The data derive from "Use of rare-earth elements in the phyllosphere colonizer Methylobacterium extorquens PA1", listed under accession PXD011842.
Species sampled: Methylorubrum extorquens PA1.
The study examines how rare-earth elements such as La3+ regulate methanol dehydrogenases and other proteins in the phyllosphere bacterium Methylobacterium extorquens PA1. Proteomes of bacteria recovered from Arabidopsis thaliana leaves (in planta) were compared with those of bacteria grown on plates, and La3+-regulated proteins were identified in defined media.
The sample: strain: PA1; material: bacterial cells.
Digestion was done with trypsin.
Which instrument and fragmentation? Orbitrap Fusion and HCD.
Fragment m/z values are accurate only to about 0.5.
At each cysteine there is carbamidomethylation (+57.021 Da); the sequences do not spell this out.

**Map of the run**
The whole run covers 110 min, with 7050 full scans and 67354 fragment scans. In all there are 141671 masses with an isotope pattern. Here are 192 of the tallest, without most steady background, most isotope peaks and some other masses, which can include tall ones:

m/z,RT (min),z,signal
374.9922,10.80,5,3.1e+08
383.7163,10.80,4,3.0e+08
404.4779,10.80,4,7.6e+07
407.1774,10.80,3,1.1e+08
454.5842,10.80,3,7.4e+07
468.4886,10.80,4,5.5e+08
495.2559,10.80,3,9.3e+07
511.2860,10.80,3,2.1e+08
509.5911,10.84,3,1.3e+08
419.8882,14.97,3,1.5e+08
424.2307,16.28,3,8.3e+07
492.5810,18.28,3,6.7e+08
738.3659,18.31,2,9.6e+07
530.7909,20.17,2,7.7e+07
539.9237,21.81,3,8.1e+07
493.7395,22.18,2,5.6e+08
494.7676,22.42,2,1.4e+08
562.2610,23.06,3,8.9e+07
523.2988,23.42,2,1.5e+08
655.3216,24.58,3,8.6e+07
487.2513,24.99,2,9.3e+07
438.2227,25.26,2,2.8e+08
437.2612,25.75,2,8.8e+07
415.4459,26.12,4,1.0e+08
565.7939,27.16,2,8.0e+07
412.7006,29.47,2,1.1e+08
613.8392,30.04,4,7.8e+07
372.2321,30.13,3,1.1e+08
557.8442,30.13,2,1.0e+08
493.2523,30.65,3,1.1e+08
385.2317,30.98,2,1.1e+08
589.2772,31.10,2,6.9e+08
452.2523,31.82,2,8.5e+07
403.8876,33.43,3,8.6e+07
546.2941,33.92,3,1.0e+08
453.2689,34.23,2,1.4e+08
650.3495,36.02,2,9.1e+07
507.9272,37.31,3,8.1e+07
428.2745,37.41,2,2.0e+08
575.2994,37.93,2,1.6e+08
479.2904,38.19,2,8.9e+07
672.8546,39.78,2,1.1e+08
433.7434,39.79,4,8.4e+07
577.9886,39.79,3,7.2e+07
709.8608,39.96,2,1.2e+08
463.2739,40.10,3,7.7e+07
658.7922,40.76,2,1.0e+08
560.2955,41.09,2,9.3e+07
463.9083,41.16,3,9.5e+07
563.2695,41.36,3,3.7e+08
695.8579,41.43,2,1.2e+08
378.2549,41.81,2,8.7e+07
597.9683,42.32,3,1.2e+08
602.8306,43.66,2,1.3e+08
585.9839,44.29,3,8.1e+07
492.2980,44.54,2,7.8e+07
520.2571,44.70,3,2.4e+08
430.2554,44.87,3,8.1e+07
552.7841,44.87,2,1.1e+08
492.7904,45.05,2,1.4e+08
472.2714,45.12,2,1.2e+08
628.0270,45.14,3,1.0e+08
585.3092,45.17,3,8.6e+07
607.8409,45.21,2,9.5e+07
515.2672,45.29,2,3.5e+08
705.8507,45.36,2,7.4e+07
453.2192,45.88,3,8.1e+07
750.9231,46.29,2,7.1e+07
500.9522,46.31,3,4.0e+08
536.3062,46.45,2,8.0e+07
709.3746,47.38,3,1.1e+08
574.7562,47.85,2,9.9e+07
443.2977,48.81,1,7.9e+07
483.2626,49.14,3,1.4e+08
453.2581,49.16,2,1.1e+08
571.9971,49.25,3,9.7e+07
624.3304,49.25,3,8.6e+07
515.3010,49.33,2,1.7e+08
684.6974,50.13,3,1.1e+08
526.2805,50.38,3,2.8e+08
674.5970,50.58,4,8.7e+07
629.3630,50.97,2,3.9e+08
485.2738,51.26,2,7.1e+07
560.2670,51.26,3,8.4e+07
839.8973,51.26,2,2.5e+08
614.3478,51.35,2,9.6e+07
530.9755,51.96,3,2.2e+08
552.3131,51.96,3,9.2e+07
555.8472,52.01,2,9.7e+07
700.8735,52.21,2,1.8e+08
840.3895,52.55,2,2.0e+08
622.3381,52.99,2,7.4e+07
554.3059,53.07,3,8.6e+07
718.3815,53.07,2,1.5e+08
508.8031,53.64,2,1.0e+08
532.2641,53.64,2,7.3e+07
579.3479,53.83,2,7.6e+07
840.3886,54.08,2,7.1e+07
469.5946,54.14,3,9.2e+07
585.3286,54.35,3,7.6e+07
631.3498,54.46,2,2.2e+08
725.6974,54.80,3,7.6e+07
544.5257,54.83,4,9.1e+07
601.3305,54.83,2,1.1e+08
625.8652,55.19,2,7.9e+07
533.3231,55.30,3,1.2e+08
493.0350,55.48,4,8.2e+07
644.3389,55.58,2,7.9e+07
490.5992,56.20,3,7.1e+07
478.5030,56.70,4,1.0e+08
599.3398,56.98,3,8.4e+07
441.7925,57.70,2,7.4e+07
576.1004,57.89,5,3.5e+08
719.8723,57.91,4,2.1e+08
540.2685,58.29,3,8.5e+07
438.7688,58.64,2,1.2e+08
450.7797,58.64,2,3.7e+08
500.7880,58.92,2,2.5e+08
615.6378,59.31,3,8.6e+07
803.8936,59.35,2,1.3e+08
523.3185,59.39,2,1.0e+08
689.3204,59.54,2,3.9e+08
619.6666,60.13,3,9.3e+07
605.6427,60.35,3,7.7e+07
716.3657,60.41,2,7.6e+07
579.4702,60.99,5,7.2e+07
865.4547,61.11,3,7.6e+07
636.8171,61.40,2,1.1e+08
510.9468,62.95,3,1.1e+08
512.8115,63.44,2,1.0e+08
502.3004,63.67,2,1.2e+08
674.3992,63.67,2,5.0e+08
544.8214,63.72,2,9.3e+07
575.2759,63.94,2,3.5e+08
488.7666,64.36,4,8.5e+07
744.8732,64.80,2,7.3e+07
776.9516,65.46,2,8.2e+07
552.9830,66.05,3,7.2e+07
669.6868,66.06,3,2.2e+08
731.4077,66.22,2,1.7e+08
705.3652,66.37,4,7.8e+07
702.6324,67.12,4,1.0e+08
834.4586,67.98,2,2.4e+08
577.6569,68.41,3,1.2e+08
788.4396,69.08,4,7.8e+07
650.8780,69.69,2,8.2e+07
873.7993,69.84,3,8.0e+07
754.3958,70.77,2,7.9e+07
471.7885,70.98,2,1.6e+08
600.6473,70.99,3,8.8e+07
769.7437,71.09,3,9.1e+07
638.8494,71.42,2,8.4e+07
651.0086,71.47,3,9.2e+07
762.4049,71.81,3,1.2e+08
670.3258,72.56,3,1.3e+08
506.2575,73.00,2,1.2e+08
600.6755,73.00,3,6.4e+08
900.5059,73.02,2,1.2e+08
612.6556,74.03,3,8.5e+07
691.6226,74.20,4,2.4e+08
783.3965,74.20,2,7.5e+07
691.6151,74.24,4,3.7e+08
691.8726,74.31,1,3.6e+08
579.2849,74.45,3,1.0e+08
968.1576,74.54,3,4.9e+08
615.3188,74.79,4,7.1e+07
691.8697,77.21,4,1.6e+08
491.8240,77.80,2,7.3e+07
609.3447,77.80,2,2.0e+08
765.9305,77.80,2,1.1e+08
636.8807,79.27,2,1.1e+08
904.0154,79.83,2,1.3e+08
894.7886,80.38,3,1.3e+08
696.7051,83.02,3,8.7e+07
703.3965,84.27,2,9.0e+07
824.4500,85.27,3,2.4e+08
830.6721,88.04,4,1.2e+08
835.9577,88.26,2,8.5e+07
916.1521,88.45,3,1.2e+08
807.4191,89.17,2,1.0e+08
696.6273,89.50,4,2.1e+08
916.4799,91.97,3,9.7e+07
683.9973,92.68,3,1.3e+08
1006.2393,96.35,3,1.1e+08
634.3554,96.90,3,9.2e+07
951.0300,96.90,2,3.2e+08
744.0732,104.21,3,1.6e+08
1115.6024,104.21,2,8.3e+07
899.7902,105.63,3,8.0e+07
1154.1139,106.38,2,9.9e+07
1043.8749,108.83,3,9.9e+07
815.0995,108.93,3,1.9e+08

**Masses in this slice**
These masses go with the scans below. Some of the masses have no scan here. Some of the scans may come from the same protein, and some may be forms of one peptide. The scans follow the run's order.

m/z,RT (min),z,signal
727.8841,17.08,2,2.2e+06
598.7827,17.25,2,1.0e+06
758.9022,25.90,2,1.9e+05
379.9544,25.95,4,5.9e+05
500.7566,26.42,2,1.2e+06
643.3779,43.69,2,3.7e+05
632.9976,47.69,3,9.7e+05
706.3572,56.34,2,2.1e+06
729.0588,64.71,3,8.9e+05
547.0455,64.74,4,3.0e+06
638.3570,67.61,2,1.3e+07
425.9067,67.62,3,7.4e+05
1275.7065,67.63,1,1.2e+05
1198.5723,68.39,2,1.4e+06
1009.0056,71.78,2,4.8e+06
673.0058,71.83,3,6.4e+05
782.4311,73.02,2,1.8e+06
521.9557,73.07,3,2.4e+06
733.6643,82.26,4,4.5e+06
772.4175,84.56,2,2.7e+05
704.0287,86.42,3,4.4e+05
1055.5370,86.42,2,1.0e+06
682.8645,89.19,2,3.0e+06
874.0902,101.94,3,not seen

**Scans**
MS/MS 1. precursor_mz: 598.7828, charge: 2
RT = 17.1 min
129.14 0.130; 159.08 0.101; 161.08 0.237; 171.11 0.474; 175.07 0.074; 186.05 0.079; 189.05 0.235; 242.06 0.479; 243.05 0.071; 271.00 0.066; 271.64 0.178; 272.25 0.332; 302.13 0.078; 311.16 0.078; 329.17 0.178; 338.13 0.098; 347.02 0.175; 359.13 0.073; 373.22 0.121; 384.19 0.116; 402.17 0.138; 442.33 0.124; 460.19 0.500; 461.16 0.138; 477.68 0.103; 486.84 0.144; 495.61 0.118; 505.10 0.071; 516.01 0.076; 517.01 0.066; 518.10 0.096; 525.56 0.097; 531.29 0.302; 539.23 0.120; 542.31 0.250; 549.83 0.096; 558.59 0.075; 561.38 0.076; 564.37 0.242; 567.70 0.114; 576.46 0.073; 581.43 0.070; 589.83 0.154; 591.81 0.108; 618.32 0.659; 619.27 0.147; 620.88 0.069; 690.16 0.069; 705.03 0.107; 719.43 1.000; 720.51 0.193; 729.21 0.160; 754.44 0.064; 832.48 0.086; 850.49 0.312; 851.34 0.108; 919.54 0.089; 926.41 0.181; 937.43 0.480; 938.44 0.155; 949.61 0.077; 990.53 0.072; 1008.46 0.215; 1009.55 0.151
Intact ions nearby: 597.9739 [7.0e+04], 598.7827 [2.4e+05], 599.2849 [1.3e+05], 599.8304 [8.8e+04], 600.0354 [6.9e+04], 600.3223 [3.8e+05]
Annotation:
- 175.07: y1
- 272.25: y2
- 373.22: y3
- 531.29: y5
- 618.32: y6
- 719.43: y7
- 850.49: y8
- 937.43: y9
- 1008.46: y10
- 189.05: b2
- 347.02: b4
- 442.33: y4-H2O
- 990.53: y10-H2O
- 171.11: b2-H2O
- 242.06: b3-H2O
- 329.17: b4-H2O
- 161.08: a2
- 460.19: y4 or b5-H2O
- 589.83: precursor-H2O++
- 619.27: y6 iso1
- 720.51: y7 iso1
- 851.34: y8 iso1
- 938.44: y9 iso1
- 1009.55: y10 iso1
Possible peptides:
#1 TSASMTSASTPR (confidence 0.99)

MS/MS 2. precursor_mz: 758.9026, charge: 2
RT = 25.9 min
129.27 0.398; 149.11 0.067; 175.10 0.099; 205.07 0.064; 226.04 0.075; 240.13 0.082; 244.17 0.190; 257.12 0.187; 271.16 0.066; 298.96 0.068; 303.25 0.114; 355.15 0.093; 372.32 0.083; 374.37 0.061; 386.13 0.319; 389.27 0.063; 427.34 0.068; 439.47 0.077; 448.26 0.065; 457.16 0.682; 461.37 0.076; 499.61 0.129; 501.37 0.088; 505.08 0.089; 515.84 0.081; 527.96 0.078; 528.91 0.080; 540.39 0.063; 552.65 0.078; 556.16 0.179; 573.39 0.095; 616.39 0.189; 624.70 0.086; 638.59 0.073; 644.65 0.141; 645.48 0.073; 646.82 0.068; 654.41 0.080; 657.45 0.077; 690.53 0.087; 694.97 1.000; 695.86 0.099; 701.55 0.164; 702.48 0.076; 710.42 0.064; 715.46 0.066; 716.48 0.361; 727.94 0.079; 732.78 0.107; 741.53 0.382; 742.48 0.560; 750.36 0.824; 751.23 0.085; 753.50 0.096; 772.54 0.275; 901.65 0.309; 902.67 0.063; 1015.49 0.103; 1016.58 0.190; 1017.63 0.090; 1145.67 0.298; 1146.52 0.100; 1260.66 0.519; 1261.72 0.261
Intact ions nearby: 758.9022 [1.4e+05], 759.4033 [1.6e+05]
Annotation:
- 175.10: y1
- 389.27: y3
- 644.65: y6
- 701.55: y7
- 772.54: y8
- 901.65: y9
- 1016.58: y10
- 1145.67: y11
- 1260.66: y12
- 694.97: y13++
- 372.32: b3
- 501.37: b4
- 616.39: b5
- 1015.49: b10
- 271.16: y2-NH3
- 240.13: b2-NH3
- 355.15: b3-NH3
- 573.39: y5 or y11++
- 750.36: precursor-H2O++
- 645.48: y6 iso1
- 702.48: y7 iso1
- 902.67: y9 iso1
- 1017.63: y10 iso1
- 1146.52: y11 iso1
- 1261.72: y12 iso1
Possible peptides:
#1 KKDEDEAGAALTLR (confidence 0.99)

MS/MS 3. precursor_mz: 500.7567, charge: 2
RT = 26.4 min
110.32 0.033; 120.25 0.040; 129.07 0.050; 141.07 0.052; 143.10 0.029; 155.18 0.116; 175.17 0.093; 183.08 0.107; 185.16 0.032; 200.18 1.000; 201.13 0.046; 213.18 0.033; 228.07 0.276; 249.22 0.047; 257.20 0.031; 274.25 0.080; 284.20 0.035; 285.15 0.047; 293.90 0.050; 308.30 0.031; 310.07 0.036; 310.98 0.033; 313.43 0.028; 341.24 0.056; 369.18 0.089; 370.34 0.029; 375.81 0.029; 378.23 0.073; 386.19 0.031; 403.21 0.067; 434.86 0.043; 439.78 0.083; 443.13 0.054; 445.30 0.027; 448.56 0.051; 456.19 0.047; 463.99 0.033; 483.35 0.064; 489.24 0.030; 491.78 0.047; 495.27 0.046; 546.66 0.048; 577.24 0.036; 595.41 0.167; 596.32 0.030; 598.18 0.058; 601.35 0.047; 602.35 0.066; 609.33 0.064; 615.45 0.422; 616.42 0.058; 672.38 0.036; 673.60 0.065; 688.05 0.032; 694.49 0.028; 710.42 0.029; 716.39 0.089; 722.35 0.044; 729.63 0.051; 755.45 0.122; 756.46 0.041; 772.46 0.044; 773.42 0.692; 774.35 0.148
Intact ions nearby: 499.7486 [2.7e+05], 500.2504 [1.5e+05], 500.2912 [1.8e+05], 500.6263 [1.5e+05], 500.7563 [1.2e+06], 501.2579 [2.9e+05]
Annotation:
- 175.17: y1
- 274.25: y2
- 403.21: y3
- 615.45: y5
- 716.39: y6
- 773.42: y7
- 228.07: b2
- 285.15: b3
- 483.35: b5
- 755.45: y7-H2O
- 369.18: b4-NH3
- 710.42: b7-NH3
- 200.18: a2
- 370.34: b4-NH3 iso1
- 616.42: y5 iso1
- 774.35: y7 iso1
Possible peptides:
#1 NIGTPDEVR (confidence 0.99)

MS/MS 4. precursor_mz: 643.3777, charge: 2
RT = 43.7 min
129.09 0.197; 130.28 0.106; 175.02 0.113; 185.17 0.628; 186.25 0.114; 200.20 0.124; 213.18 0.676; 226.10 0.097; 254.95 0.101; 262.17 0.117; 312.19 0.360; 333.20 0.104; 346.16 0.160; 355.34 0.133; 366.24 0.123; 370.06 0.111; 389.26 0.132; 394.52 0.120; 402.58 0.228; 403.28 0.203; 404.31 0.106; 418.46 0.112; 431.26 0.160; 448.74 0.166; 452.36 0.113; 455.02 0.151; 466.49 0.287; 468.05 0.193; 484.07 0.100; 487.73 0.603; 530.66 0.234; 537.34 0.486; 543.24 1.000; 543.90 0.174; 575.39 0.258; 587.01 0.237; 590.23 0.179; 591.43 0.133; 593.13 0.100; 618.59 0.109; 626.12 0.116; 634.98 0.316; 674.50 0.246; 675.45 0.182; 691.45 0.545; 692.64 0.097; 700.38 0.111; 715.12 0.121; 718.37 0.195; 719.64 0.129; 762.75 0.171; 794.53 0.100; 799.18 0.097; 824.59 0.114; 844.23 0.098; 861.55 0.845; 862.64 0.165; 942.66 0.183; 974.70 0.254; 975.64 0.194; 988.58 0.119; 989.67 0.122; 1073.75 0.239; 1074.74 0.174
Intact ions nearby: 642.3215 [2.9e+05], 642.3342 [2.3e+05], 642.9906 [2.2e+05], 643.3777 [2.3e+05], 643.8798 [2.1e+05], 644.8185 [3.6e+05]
Annotation:
- 175.02: y1
- 418.46: y3
- 691.45: y6
- 861.55: y8
- 974.70: y9
- 487.73: y9++
- 1073.75: y10
- 537.34: y10++
- 587.01: y11++
- 213.18: b2
- 312.19: b3
- 185.17: a2
- 692.64: y6 iso1
- 862.64: y8 iso1
- 975.64: y9 iso1
- 1074.74: y10 iso1
Possible peptides:
#1 LVVIGLGSEKDR (confidence 0.99)

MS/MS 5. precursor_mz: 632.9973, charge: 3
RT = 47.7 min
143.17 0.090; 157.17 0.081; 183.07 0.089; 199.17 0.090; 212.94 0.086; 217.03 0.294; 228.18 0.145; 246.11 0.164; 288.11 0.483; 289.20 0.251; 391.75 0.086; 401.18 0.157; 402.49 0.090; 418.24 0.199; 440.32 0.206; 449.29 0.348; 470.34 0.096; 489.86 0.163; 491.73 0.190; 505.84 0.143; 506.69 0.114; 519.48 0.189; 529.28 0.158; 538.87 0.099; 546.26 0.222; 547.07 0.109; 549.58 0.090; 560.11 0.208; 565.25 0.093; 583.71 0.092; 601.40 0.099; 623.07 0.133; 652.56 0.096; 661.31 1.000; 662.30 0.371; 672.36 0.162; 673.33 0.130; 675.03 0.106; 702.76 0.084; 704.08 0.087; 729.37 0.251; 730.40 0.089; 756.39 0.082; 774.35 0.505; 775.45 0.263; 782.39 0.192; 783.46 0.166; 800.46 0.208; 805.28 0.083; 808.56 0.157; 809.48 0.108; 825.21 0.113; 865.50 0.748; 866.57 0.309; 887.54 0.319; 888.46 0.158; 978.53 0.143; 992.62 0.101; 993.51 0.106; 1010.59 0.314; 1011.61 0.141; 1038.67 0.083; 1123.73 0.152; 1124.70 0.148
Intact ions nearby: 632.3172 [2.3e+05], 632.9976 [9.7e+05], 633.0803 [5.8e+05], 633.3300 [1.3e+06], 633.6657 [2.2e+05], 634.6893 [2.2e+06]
Annotation:
- 289.20: y3
- 418.24: y4
- 546.26: y5
- 661.31: y6
- 774.35: y7
- 887.54: y8
- 549.58: y10++
- 729.37: b7
- 800.46: b8
- 449.29: b9++
- 1010.59: b10
- 505.84: b10++
- 1123.73: b11
- 805.28: b15++
- 157.17: y1-H2O
- 529.28: y5-NH3
- 782.39: b8-H2O
- 440.32: b9-H2O++
- 756.39: y7-H2O or y14++
- 547.07: y5 iso1
- 662.30: y6 iso1
- 730.40: b7 iso1
- 775.45: y7 iso1
- 888.46: y8 iso1
- 1011.61: b10 iso1
Possible peptides:
#1 ETVGRADAPILIDQEGGR (confidence 0.99)

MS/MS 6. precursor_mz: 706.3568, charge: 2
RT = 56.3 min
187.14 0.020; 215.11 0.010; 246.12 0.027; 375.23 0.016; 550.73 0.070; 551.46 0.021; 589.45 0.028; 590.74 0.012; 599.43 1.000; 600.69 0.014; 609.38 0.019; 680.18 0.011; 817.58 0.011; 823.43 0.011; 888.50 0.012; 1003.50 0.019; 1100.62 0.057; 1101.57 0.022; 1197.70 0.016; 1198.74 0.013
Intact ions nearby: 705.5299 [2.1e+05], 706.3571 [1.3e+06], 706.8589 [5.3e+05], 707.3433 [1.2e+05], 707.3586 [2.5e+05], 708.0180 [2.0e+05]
Annotation:
- 246.12: y2
- 375.23: y3
- 589.45: y5
- 1100.62: y10
- 550.73: y10++
- 599.43: y11++
- 823.43: b8
- 187.14: a2
- 1101.57: y10 iso1
Possible peptides:
#1 LTPPDAIDVDEAR (confidence 0.99)

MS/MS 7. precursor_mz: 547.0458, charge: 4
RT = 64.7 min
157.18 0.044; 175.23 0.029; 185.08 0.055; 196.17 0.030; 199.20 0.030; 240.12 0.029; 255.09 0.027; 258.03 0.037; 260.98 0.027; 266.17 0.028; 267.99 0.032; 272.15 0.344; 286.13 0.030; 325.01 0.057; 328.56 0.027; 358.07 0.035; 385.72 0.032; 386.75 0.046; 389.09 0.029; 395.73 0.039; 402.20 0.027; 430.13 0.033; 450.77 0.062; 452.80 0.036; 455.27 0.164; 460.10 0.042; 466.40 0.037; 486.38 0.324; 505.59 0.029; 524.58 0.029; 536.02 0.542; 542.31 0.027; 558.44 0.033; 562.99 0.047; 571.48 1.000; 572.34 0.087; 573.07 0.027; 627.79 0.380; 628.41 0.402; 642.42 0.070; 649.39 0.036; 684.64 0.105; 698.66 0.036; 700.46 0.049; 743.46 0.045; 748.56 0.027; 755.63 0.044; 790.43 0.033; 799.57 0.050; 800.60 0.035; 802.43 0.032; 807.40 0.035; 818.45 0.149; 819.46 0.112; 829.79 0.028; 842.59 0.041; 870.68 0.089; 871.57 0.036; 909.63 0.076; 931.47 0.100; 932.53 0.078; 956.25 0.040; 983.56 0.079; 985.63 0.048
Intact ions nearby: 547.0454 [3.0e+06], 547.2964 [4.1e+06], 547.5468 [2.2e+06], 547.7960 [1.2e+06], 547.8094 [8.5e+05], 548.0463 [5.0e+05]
Annotation:
- 175.23: y1
- 272.15: y2
- 628.41: y5
- 486.38: y9++
- 536.02: y10++
- 571.48: y11++
- 627.79: y12++
- 684.64: y13++
- 748.56: y15++
- 842.59: y17++
- 389.09: b3
- 818.45: b8
- 931.47: b9
- 558.44: b11++
Possible peptides:
#1 MKEIGMGALLAVAQGSAREPR (confidence 0.99)

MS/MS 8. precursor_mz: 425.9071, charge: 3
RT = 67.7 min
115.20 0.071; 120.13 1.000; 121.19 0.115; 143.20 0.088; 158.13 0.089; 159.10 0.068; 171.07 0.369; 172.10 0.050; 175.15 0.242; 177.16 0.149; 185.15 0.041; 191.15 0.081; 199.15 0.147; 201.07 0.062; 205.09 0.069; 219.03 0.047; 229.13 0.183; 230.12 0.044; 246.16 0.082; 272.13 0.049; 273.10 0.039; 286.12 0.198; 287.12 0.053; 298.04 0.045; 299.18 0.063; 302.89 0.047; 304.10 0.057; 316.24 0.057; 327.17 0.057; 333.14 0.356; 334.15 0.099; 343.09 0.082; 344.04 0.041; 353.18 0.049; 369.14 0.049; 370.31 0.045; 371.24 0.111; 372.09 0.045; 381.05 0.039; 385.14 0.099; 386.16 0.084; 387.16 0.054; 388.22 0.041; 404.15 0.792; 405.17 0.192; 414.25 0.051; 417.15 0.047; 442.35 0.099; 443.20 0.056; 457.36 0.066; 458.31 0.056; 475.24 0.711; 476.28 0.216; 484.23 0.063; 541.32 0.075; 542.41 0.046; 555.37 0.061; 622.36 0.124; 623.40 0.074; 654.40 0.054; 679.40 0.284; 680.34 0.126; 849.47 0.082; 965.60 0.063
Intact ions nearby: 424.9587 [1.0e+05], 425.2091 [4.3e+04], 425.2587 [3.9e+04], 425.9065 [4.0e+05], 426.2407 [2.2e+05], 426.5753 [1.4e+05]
Annotation:
- 175.15: y1
- 246.16: y2
- 333.14: y3
- 404.15: y4
- 475.24: y5
- 622.36: y6
- 679.40: y7
- 849.47: y9
- 199.15: b2
- 484.23: b5
- 299.18: b6++
- 654.40: b7
- 158.13: y1-NH3
- 229.13: y2-NH3
- 457.36: y5-H2O
- 171.07: a2
- 120.13: imm(F)
- 405.17: y4 iso1
- 476.28: y5 iso1
- 680.34: y7 iso1
Possible peptides:
#1 VVIDGLGFAASAR (confidence 0.99)

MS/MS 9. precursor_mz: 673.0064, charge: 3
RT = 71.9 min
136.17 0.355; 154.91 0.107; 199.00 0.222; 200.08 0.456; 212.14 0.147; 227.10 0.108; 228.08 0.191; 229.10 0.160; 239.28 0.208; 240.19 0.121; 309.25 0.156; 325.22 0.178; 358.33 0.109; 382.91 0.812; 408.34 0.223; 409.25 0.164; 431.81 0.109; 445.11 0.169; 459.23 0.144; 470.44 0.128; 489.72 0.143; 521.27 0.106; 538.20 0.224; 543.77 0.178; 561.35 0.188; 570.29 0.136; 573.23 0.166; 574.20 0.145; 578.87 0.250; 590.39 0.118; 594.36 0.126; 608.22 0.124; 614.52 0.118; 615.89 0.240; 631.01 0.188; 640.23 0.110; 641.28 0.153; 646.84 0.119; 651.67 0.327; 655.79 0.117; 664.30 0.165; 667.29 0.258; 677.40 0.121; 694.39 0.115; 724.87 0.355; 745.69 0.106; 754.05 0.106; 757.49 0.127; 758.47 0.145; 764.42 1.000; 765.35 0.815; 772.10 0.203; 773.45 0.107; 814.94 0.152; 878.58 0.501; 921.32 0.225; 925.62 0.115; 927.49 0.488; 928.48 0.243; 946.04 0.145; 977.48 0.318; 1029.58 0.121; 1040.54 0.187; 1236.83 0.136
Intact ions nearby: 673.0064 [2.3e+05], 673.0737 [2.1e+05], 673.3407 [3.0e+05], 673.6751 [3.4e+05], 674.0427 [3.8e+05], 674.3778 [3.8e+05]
Annotation:
- 538.20: y4
- 927.49: y7
- 1040.54: y8
- 228.08: b2
- 878.58: b8
- 977.48: b9
- 489.72: b9++
- 309.25: b3-H2O
- 200.08: a2
- 382.91: y6++ or b7++
- 570.29: b5 or y9++
- 764.42: y6 or b7
- 136.17: imm(Y)
- 928.48: y7 iso1
Possible peptides:
#1 NLVNEPPNVLYPEEYAR (confidence 0.99)

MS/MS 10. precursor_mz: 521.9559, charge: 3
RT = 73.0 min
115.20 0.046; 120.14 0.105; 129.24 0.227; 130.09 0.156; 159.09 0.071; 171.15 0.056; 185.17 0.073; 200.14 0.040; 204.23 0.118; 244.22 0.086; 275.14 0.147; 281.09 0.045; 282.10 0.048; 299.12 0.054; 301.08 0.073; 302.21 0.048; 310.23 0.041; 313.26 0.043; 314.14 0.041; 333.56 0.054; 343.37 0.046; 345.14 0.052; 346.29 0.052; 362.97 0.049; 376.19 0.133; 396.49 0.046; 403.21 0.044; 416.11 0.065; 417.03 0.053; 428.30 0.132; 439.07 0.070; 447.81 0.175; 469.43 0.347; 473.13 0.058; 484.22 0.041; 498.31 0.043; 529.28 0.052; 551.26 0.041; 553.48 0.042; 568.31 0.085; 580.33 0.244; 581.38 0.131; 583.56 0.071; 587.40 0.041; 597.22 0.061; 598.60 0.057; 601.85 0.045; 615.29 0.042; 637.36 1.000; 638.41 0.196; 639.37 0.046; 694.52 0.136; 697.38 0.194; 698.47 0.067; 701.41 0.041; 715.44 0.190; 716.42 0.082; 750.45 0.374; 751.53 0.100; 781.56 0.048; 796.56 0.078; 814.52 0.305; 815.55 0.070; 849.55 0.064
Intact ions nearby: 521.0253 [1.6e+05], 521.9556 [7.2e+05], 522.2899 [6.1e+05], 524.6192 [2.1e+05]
Annotation:
- 204.23: y2
- 275.14: y3
- 376.19: y4
- 580.33: y6
- 637.36: y7
- 750.45: y8
- 849.55: y9
- 200.14: b2
- 313.26: b3
- 428.30: b4
- 715.44: b6
- 814.52: b7
- 697.38: b6-H2O
- 120.14: imm(F)
- 159.09: imm(W)
- 638.41: y7 iso1
- 716.42: b6 iso1
- 751.53: y8 iso1
- 815.55: b7 iso1
Possible peptides:
#1 AKIDWTVLGGFTAGK (confidence 0.99)

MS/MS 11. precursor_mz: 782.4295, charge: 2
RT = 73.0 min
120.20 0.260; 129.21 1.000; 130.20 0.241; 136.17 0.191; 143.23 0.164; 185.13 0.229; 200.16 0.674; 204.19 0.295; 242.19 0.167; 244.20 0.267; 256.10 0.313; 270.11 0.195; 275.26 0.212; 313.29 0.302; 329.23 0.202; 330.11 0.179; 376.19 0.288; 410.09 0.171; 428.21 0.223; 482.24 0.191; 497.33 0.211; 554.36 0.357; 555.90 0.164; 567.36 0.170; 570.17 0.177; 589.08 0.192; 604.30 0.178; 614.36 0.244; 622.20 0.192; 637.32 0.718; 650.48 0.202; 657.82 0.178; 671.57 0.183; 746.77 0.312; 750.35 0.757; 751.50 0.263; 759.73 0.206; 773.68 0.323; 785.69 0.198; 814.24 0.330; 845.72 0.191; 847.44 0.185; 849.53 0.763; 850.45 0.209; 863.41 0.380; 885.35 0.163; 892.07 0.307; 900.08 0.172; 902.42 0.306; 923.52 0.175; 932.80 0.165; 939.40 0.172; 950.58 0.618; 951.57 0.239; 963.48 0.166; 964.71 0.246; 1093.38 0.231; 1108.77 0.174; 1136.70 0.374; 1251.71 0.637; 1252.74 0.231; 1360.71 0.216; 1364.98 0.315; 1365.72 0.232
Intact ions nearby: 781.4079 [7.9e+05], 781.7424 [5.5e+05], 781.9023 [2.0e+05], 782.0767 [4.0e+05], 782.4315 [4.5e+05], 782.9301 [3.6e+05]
Same neutral mass as scan 10, at another charge and at about the same time. Shared peaks include that scan's b3, b4, y2, y3, y4, y7, y8 and y9.
Annotation:
- 204.19: y2
- 275.26: y3
- 376.19: y4
- 637.32: y7
- 750.35: y8
- 849.53: y9
- 950.58: y10
- 1136.70: y11
- 1251.71: y12
- 746.77: y14++
- 200.16: b2
- 313.29: b3
- 428.21: b4
- 614.36: b5
- 1360.71: b13
- 129.21: y1-H2O
- 773.68: precursor-H2O++
- 120.20: imm(F)
- 751.50: y8 iso1
- 850.45: y9 iso1
- 951.57: y10 iso1
- 1252.74: y12 iso1
Possible peptides:
#1 AKIDWTVLGGFTAGK (confidence 0.99)

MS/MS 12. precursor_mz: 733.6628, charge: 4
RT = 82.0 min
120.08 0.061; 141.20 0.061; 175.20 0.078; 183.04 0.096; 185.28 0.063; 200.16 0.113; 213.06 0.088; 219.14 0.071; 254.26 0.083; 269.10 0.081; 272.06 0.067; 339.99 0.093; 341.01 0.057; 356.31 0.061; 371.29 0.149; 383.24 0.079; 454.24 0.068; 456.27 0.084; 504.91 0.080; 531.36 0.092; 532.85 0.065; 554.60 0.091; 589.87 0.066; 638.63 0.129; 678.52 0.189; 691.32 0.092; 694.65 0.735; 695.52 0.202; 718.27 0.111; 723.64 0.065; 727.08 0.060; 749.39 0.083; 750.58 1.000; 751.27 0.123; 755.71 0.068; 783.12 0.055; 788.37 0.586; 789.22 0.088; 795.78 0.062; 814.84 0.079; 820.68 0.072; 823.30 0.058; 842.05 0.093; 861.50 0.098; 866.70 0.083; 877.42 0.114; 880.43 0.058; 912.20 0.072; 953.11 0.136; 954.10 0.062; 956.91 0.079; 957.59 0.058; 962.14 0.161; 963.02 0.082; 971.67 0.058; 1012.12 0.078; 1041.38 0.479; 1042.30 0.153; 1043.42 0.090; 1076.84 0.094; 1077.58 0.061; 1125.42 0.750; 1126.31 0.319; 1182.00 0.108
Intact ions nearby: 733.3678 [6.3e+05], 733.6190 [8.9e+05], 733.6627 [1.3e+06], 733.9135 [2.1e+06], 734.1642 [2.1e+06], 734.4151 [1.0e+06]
Relative to scan 4, the neutral mass is about 1645.88 Da heavier. Recurring here: scan 4's y1, y6 and y8.
Annotation:
- 175.20: y1
- 691.32: y6
- 861.50: y8
- 638.63: y18+++
- 1041.38: y20++
- 694.65: y20+++
- 718.27: y21+++
- 1125.42: y22++
- 750.58: y22+++
- 1182.00: y23++
- 788.37: y23+++
- 200.16: b2
- 880.43: b18++
- 183.04: b2-NH3
- 269.10: b3-H2O
- 454.24: b5-NH3
- 1076.84: y21++ or b12
Possible peptides:
#1 AQSALVLPAPAGVEADRLVVIGLGSEKDR (confidence 0.99)

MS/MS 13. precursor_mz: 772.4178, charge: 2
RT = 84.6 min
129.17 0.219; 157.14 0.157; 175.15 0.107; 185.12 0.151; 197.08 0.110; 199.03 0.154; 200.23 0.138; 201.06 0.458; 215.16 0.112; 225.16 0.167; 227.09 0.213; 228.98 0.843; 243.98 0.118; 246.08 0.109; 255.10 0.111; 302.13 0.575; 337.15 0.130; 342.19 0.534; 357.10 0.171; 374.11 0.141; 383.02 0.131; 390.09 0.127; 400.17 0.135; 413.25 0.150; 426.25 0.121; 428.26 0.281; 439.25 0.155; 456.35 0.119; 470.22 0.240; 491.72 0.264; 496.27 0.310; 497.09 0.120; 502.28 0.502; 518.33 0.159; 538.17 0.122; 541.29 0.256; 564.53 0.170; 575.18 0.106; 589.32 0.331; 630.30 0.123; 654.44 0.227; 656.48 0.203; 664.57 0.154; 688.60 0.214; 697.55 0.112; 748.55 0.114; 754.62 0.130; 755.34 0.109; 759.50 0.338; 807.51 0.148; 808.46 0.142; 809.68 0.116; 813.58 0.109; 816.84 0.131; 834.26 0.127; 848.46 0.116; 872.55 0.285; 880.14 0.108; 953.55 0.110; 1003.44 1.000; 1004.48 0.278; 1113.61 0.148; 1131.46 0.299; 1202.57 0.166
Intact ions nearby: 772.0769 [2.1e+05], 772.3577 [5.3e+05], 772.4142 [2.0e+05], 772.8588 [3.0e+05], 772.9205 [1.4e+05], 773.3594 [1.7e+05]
Annotation:
- 175.15: y1
- 246.08: y2
- 390.09: y4
- 518.33: y5
- 589.32: y6
- 688.60: y7
- 759.50: y8
- 872.55: y9
- 1113.61: y12
- 157.14: y1-H2O
- 225.16: b2-H2O
- 413.25: b4-H2O
- 470.22: b5-H2O
- 541.29: b6-H2O
- 654.44: b7-H2O
- 215.16: a2
Possible peptides:
#1 EIGMGALLAVAQGSAR (confidence 0.99)

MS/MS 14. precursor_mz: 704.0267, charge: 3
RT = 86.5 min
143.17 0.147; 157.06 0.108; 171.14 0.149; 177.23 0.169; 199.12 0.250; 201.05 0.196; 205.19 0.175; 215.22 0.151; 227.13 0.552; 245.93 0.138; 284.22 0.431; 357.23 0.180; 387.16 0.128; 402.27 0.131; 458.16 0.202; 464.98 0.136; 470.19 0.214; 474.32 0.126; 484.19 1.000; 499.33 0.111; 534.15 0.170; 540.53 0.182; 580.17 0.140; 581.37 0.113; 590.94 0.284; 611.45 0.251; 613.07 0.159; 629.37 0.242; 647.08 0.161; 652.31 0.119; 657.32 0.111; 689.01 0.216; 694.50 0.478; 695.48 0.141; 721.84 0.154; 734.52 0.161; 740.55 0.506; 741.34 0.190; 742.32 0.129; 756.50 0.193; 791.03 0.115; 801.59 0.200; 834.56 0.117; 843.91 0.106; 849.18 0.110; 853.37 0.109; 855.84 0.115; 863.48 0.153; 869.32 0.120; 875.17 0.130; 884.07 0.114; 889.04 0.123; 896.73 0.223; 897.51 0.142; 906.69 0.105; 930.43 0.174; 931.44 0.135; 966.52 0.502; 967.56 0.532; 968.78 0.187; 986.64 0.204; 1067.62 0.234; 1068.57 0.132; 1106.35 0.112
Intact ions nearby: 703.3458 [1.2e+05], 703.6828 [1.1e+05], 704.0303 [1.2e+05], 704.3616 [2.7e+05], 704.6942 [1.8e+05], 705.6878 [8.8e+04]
Annotation:
- 540.53: y4
- 611.45: y5
- 740.55: y6
- 869.32: y7
- 966.52: y8
- 484.19: y8++
- 1067.62: y9
- 590.94: y10++
- 171.14: b2
- 284.22: b3
- 930.43: b10
- 143.17: a2
- 1068.57: y9 iso1
Possible peptides:
#1 AVILGCSGTALTPEEAAFFR (confidence 0.90)

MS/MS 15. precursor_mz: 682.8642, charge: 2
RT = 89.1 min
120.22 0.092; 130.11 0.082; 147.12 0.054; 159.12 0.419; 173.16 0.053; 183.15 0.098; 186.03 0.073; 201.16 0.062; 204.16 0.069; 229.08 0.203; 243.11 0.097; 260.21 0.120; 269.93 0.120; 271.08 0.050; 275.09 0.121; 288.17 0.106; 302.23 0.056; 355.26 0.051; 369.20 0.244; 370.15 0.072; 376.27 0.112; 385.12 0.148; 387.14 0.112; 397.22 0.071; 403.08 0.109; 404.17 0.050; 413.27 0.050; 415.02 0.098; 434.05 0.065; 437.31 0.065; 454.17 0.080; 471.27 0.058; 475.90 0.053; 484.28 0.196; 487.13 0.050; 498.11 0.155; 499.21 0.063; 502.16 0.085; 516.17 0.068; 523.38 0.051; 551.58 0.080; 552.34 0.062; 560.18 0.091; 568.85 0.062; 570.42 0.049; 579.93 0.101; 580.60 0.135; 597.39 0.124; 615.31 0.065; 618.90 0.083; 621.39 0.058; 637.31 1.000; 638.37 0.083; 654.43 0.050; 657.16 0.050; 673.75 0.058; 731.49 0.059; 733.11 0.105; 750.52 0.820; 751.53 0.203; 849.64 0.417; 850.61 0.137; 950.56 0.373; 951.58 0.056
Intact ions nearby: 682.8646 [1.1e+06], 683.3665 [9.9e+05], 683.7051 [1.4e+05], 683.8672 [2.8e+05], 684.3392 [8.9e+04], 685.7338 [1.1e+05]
Relative to scan 11, this peptide measures about 199.13 Da lighter. Shared peaks include scan 11's y2, y3, y4, y7, y8, y9 and y10. Shifted by that mass: that scan's b4 to 229.08 (b2 here), b5 to 415.02 (b3 here).
Annotation:
- 147.12: y1
- 204.16: y2
- 275.09: y3
- 376.27: y4
- 523.38: y5
- 637.31: y7
- 750.52: y8
- 849.64: y9
- 950.56: y10
- 475.90: y10++
- 568.85: y11++
- 229.08: b2
- 415.02: b3
- 516.17: b4
- 615.31: b5
- 130.11: y1-NH3
- 397.22: b3-H2O
- 498.11: b4-H2O
- 597.39: b5-H2O
- 201.16: a2
- 387.14: a3
- 120.22: imm(F)
- 159.12: imm(W)
- 499.21: b4-H2O iso1
- 638.37: y7 iso1
- 751.53: y8 iso1
- 850.61: y9 iso1
- 951.58: y10 iso1
Possible peptides:
#1 IDWTVLGGFTAGK (confidence 0.99)

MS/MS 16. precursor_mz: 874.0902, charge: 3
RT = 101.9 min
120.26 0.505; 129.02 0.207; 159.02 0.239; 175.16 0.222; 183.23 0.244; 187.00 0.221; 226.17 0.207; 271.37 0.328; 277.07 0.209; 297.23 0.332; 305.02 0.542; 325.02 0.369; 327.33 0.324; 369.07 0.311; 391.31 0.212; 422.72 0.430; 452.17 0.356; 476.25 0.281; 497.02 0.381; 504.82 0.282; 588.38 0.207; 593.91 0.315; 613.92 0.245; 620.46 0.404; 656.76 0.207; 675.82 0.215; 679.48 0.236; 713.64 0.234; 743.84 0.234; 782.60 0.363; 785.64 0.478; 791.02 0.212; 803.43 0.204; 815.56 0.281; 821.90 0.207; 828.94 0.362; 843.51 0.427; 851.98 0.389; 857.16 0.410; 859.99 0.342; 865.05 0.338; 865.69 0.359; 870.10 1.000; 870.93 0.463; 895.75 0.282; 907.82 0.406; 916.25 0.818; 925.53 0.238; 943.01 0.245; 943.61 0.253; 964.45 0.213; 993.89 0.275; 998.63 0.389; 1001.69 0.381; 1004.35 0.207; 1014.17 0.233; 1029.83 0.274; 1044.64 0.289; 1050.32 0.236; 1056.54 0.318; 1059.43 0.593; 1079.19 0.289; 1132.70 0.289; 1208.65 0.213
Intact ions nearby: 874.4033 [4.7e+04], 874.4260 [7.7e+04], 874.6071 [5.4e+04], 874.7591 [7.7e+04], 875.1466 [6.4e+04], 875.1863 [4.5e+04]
Annotation:
- 175.16: y1
- 476.25: y4
- 925.53: y8
- 1056.54: y9
- 743.84: y13++
- 859.99: y15++
- 916.25: y16++
- 1001.69: y18++
- 1059.43: y19++
- 1132.70: y20++
- 187.00: b2
- 1208.65: y22-H2O++
- 943.61: b18-H2O++
- 159.02: a2
- 120.26: imm(F)
Possible peptides:
#1 GEIGFDGLLMTDDLSMHALQGPFR (confidence 0.99)

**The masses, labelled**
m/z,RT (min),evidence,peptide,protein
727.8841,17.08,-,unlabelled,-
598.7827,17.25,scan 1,TSASMTSASTPR,beta-N-acetylhexosaminidase (B7KWG9)
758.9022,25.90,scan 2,KKDEDEAGAALTLR,pepA
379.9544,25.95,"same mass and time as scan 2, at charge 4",KKDEDEAGAALTLR,pepA
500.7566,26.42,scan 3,NIGTPDEVR,beta-N-acetylhexosaminidase (B7KWG9)
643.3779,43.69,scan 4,LVVIGLGSEKDR,pepA
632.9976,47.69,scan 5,ETVGRADAPILIDQEGGR,beta-N-acetylhexosaminidase (B7KWG9)
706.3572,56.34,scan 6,LTPPDAIDVDEAR,beta-N-acetylhexosaminidase (B7KWG9)
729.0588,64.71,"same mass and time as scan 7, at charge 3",MKEIGMGALLAVAQGSAREPR,pepA
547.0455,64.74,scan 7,MKEIGMGALLAVAQGSAREPR,pepA
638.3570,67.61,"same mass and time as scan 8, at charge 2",VVIDGLGFAASAR,pepA
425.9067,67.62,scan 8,VVIDGLGFAASAR,pepA
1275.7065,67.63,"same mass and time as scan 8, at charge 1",VVIDGLGFAASAR,pepA
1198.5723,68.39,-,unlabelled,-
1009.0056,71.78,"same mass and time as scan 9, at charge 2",NLVNEPPNVLYPEEYAR,pepA
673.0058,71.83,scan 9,NLVNEPPNVLYPEEYAR,pepA
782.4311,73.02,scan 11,AKIDWTVLGGFTAGK,pepA
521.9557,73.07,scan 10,AKIDWTVLGGFTAGK,pepA
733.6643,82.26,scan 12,AQSALVLPAPAGVEADRLVVIGLGSEKDR,pepA
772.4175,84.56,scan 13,EIGMGALLAVAQGSAR,pepA
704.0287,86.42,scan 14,AVILGCSGTALTPEEAAFFR,beta-N-acetylhexosaminidase (B7KWG9)
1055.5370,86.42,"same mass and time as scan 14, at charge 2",AVILGCSGTALTPEEAAFFR,beta-N-acetylhexosaminidase (B7KWG9)
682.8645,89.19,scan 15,IDWTVLGGFTAGK,pepA
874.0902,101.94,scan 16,GEIGFDGLLMTDDLSMHALQGPFR,beta-N-acetylhexosaminidase (B7KWG9)

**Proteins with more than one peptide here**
- Scans 1, 3, 5, 6, 14 and 16: 6 peptides of beta-N-acetylhexosaminidase (Mchl_3707, B7KWG9, Methylorubrum extorquens). These scans cover residues 2-33, 46-54, 62-79, 248-271 and 320-332 of its 343 residues.
- Scans 2, 4, 7, 8, 9, 10, 11, 12, 13 and 15: 9 peptides of Probable cytosol aminopeptidase (pepA, A9VXD6, Methylorubrum extorquens). These scans cover residues 60-103, 111-123, 146-159, 185-201 and 221-241 of its 497 residues.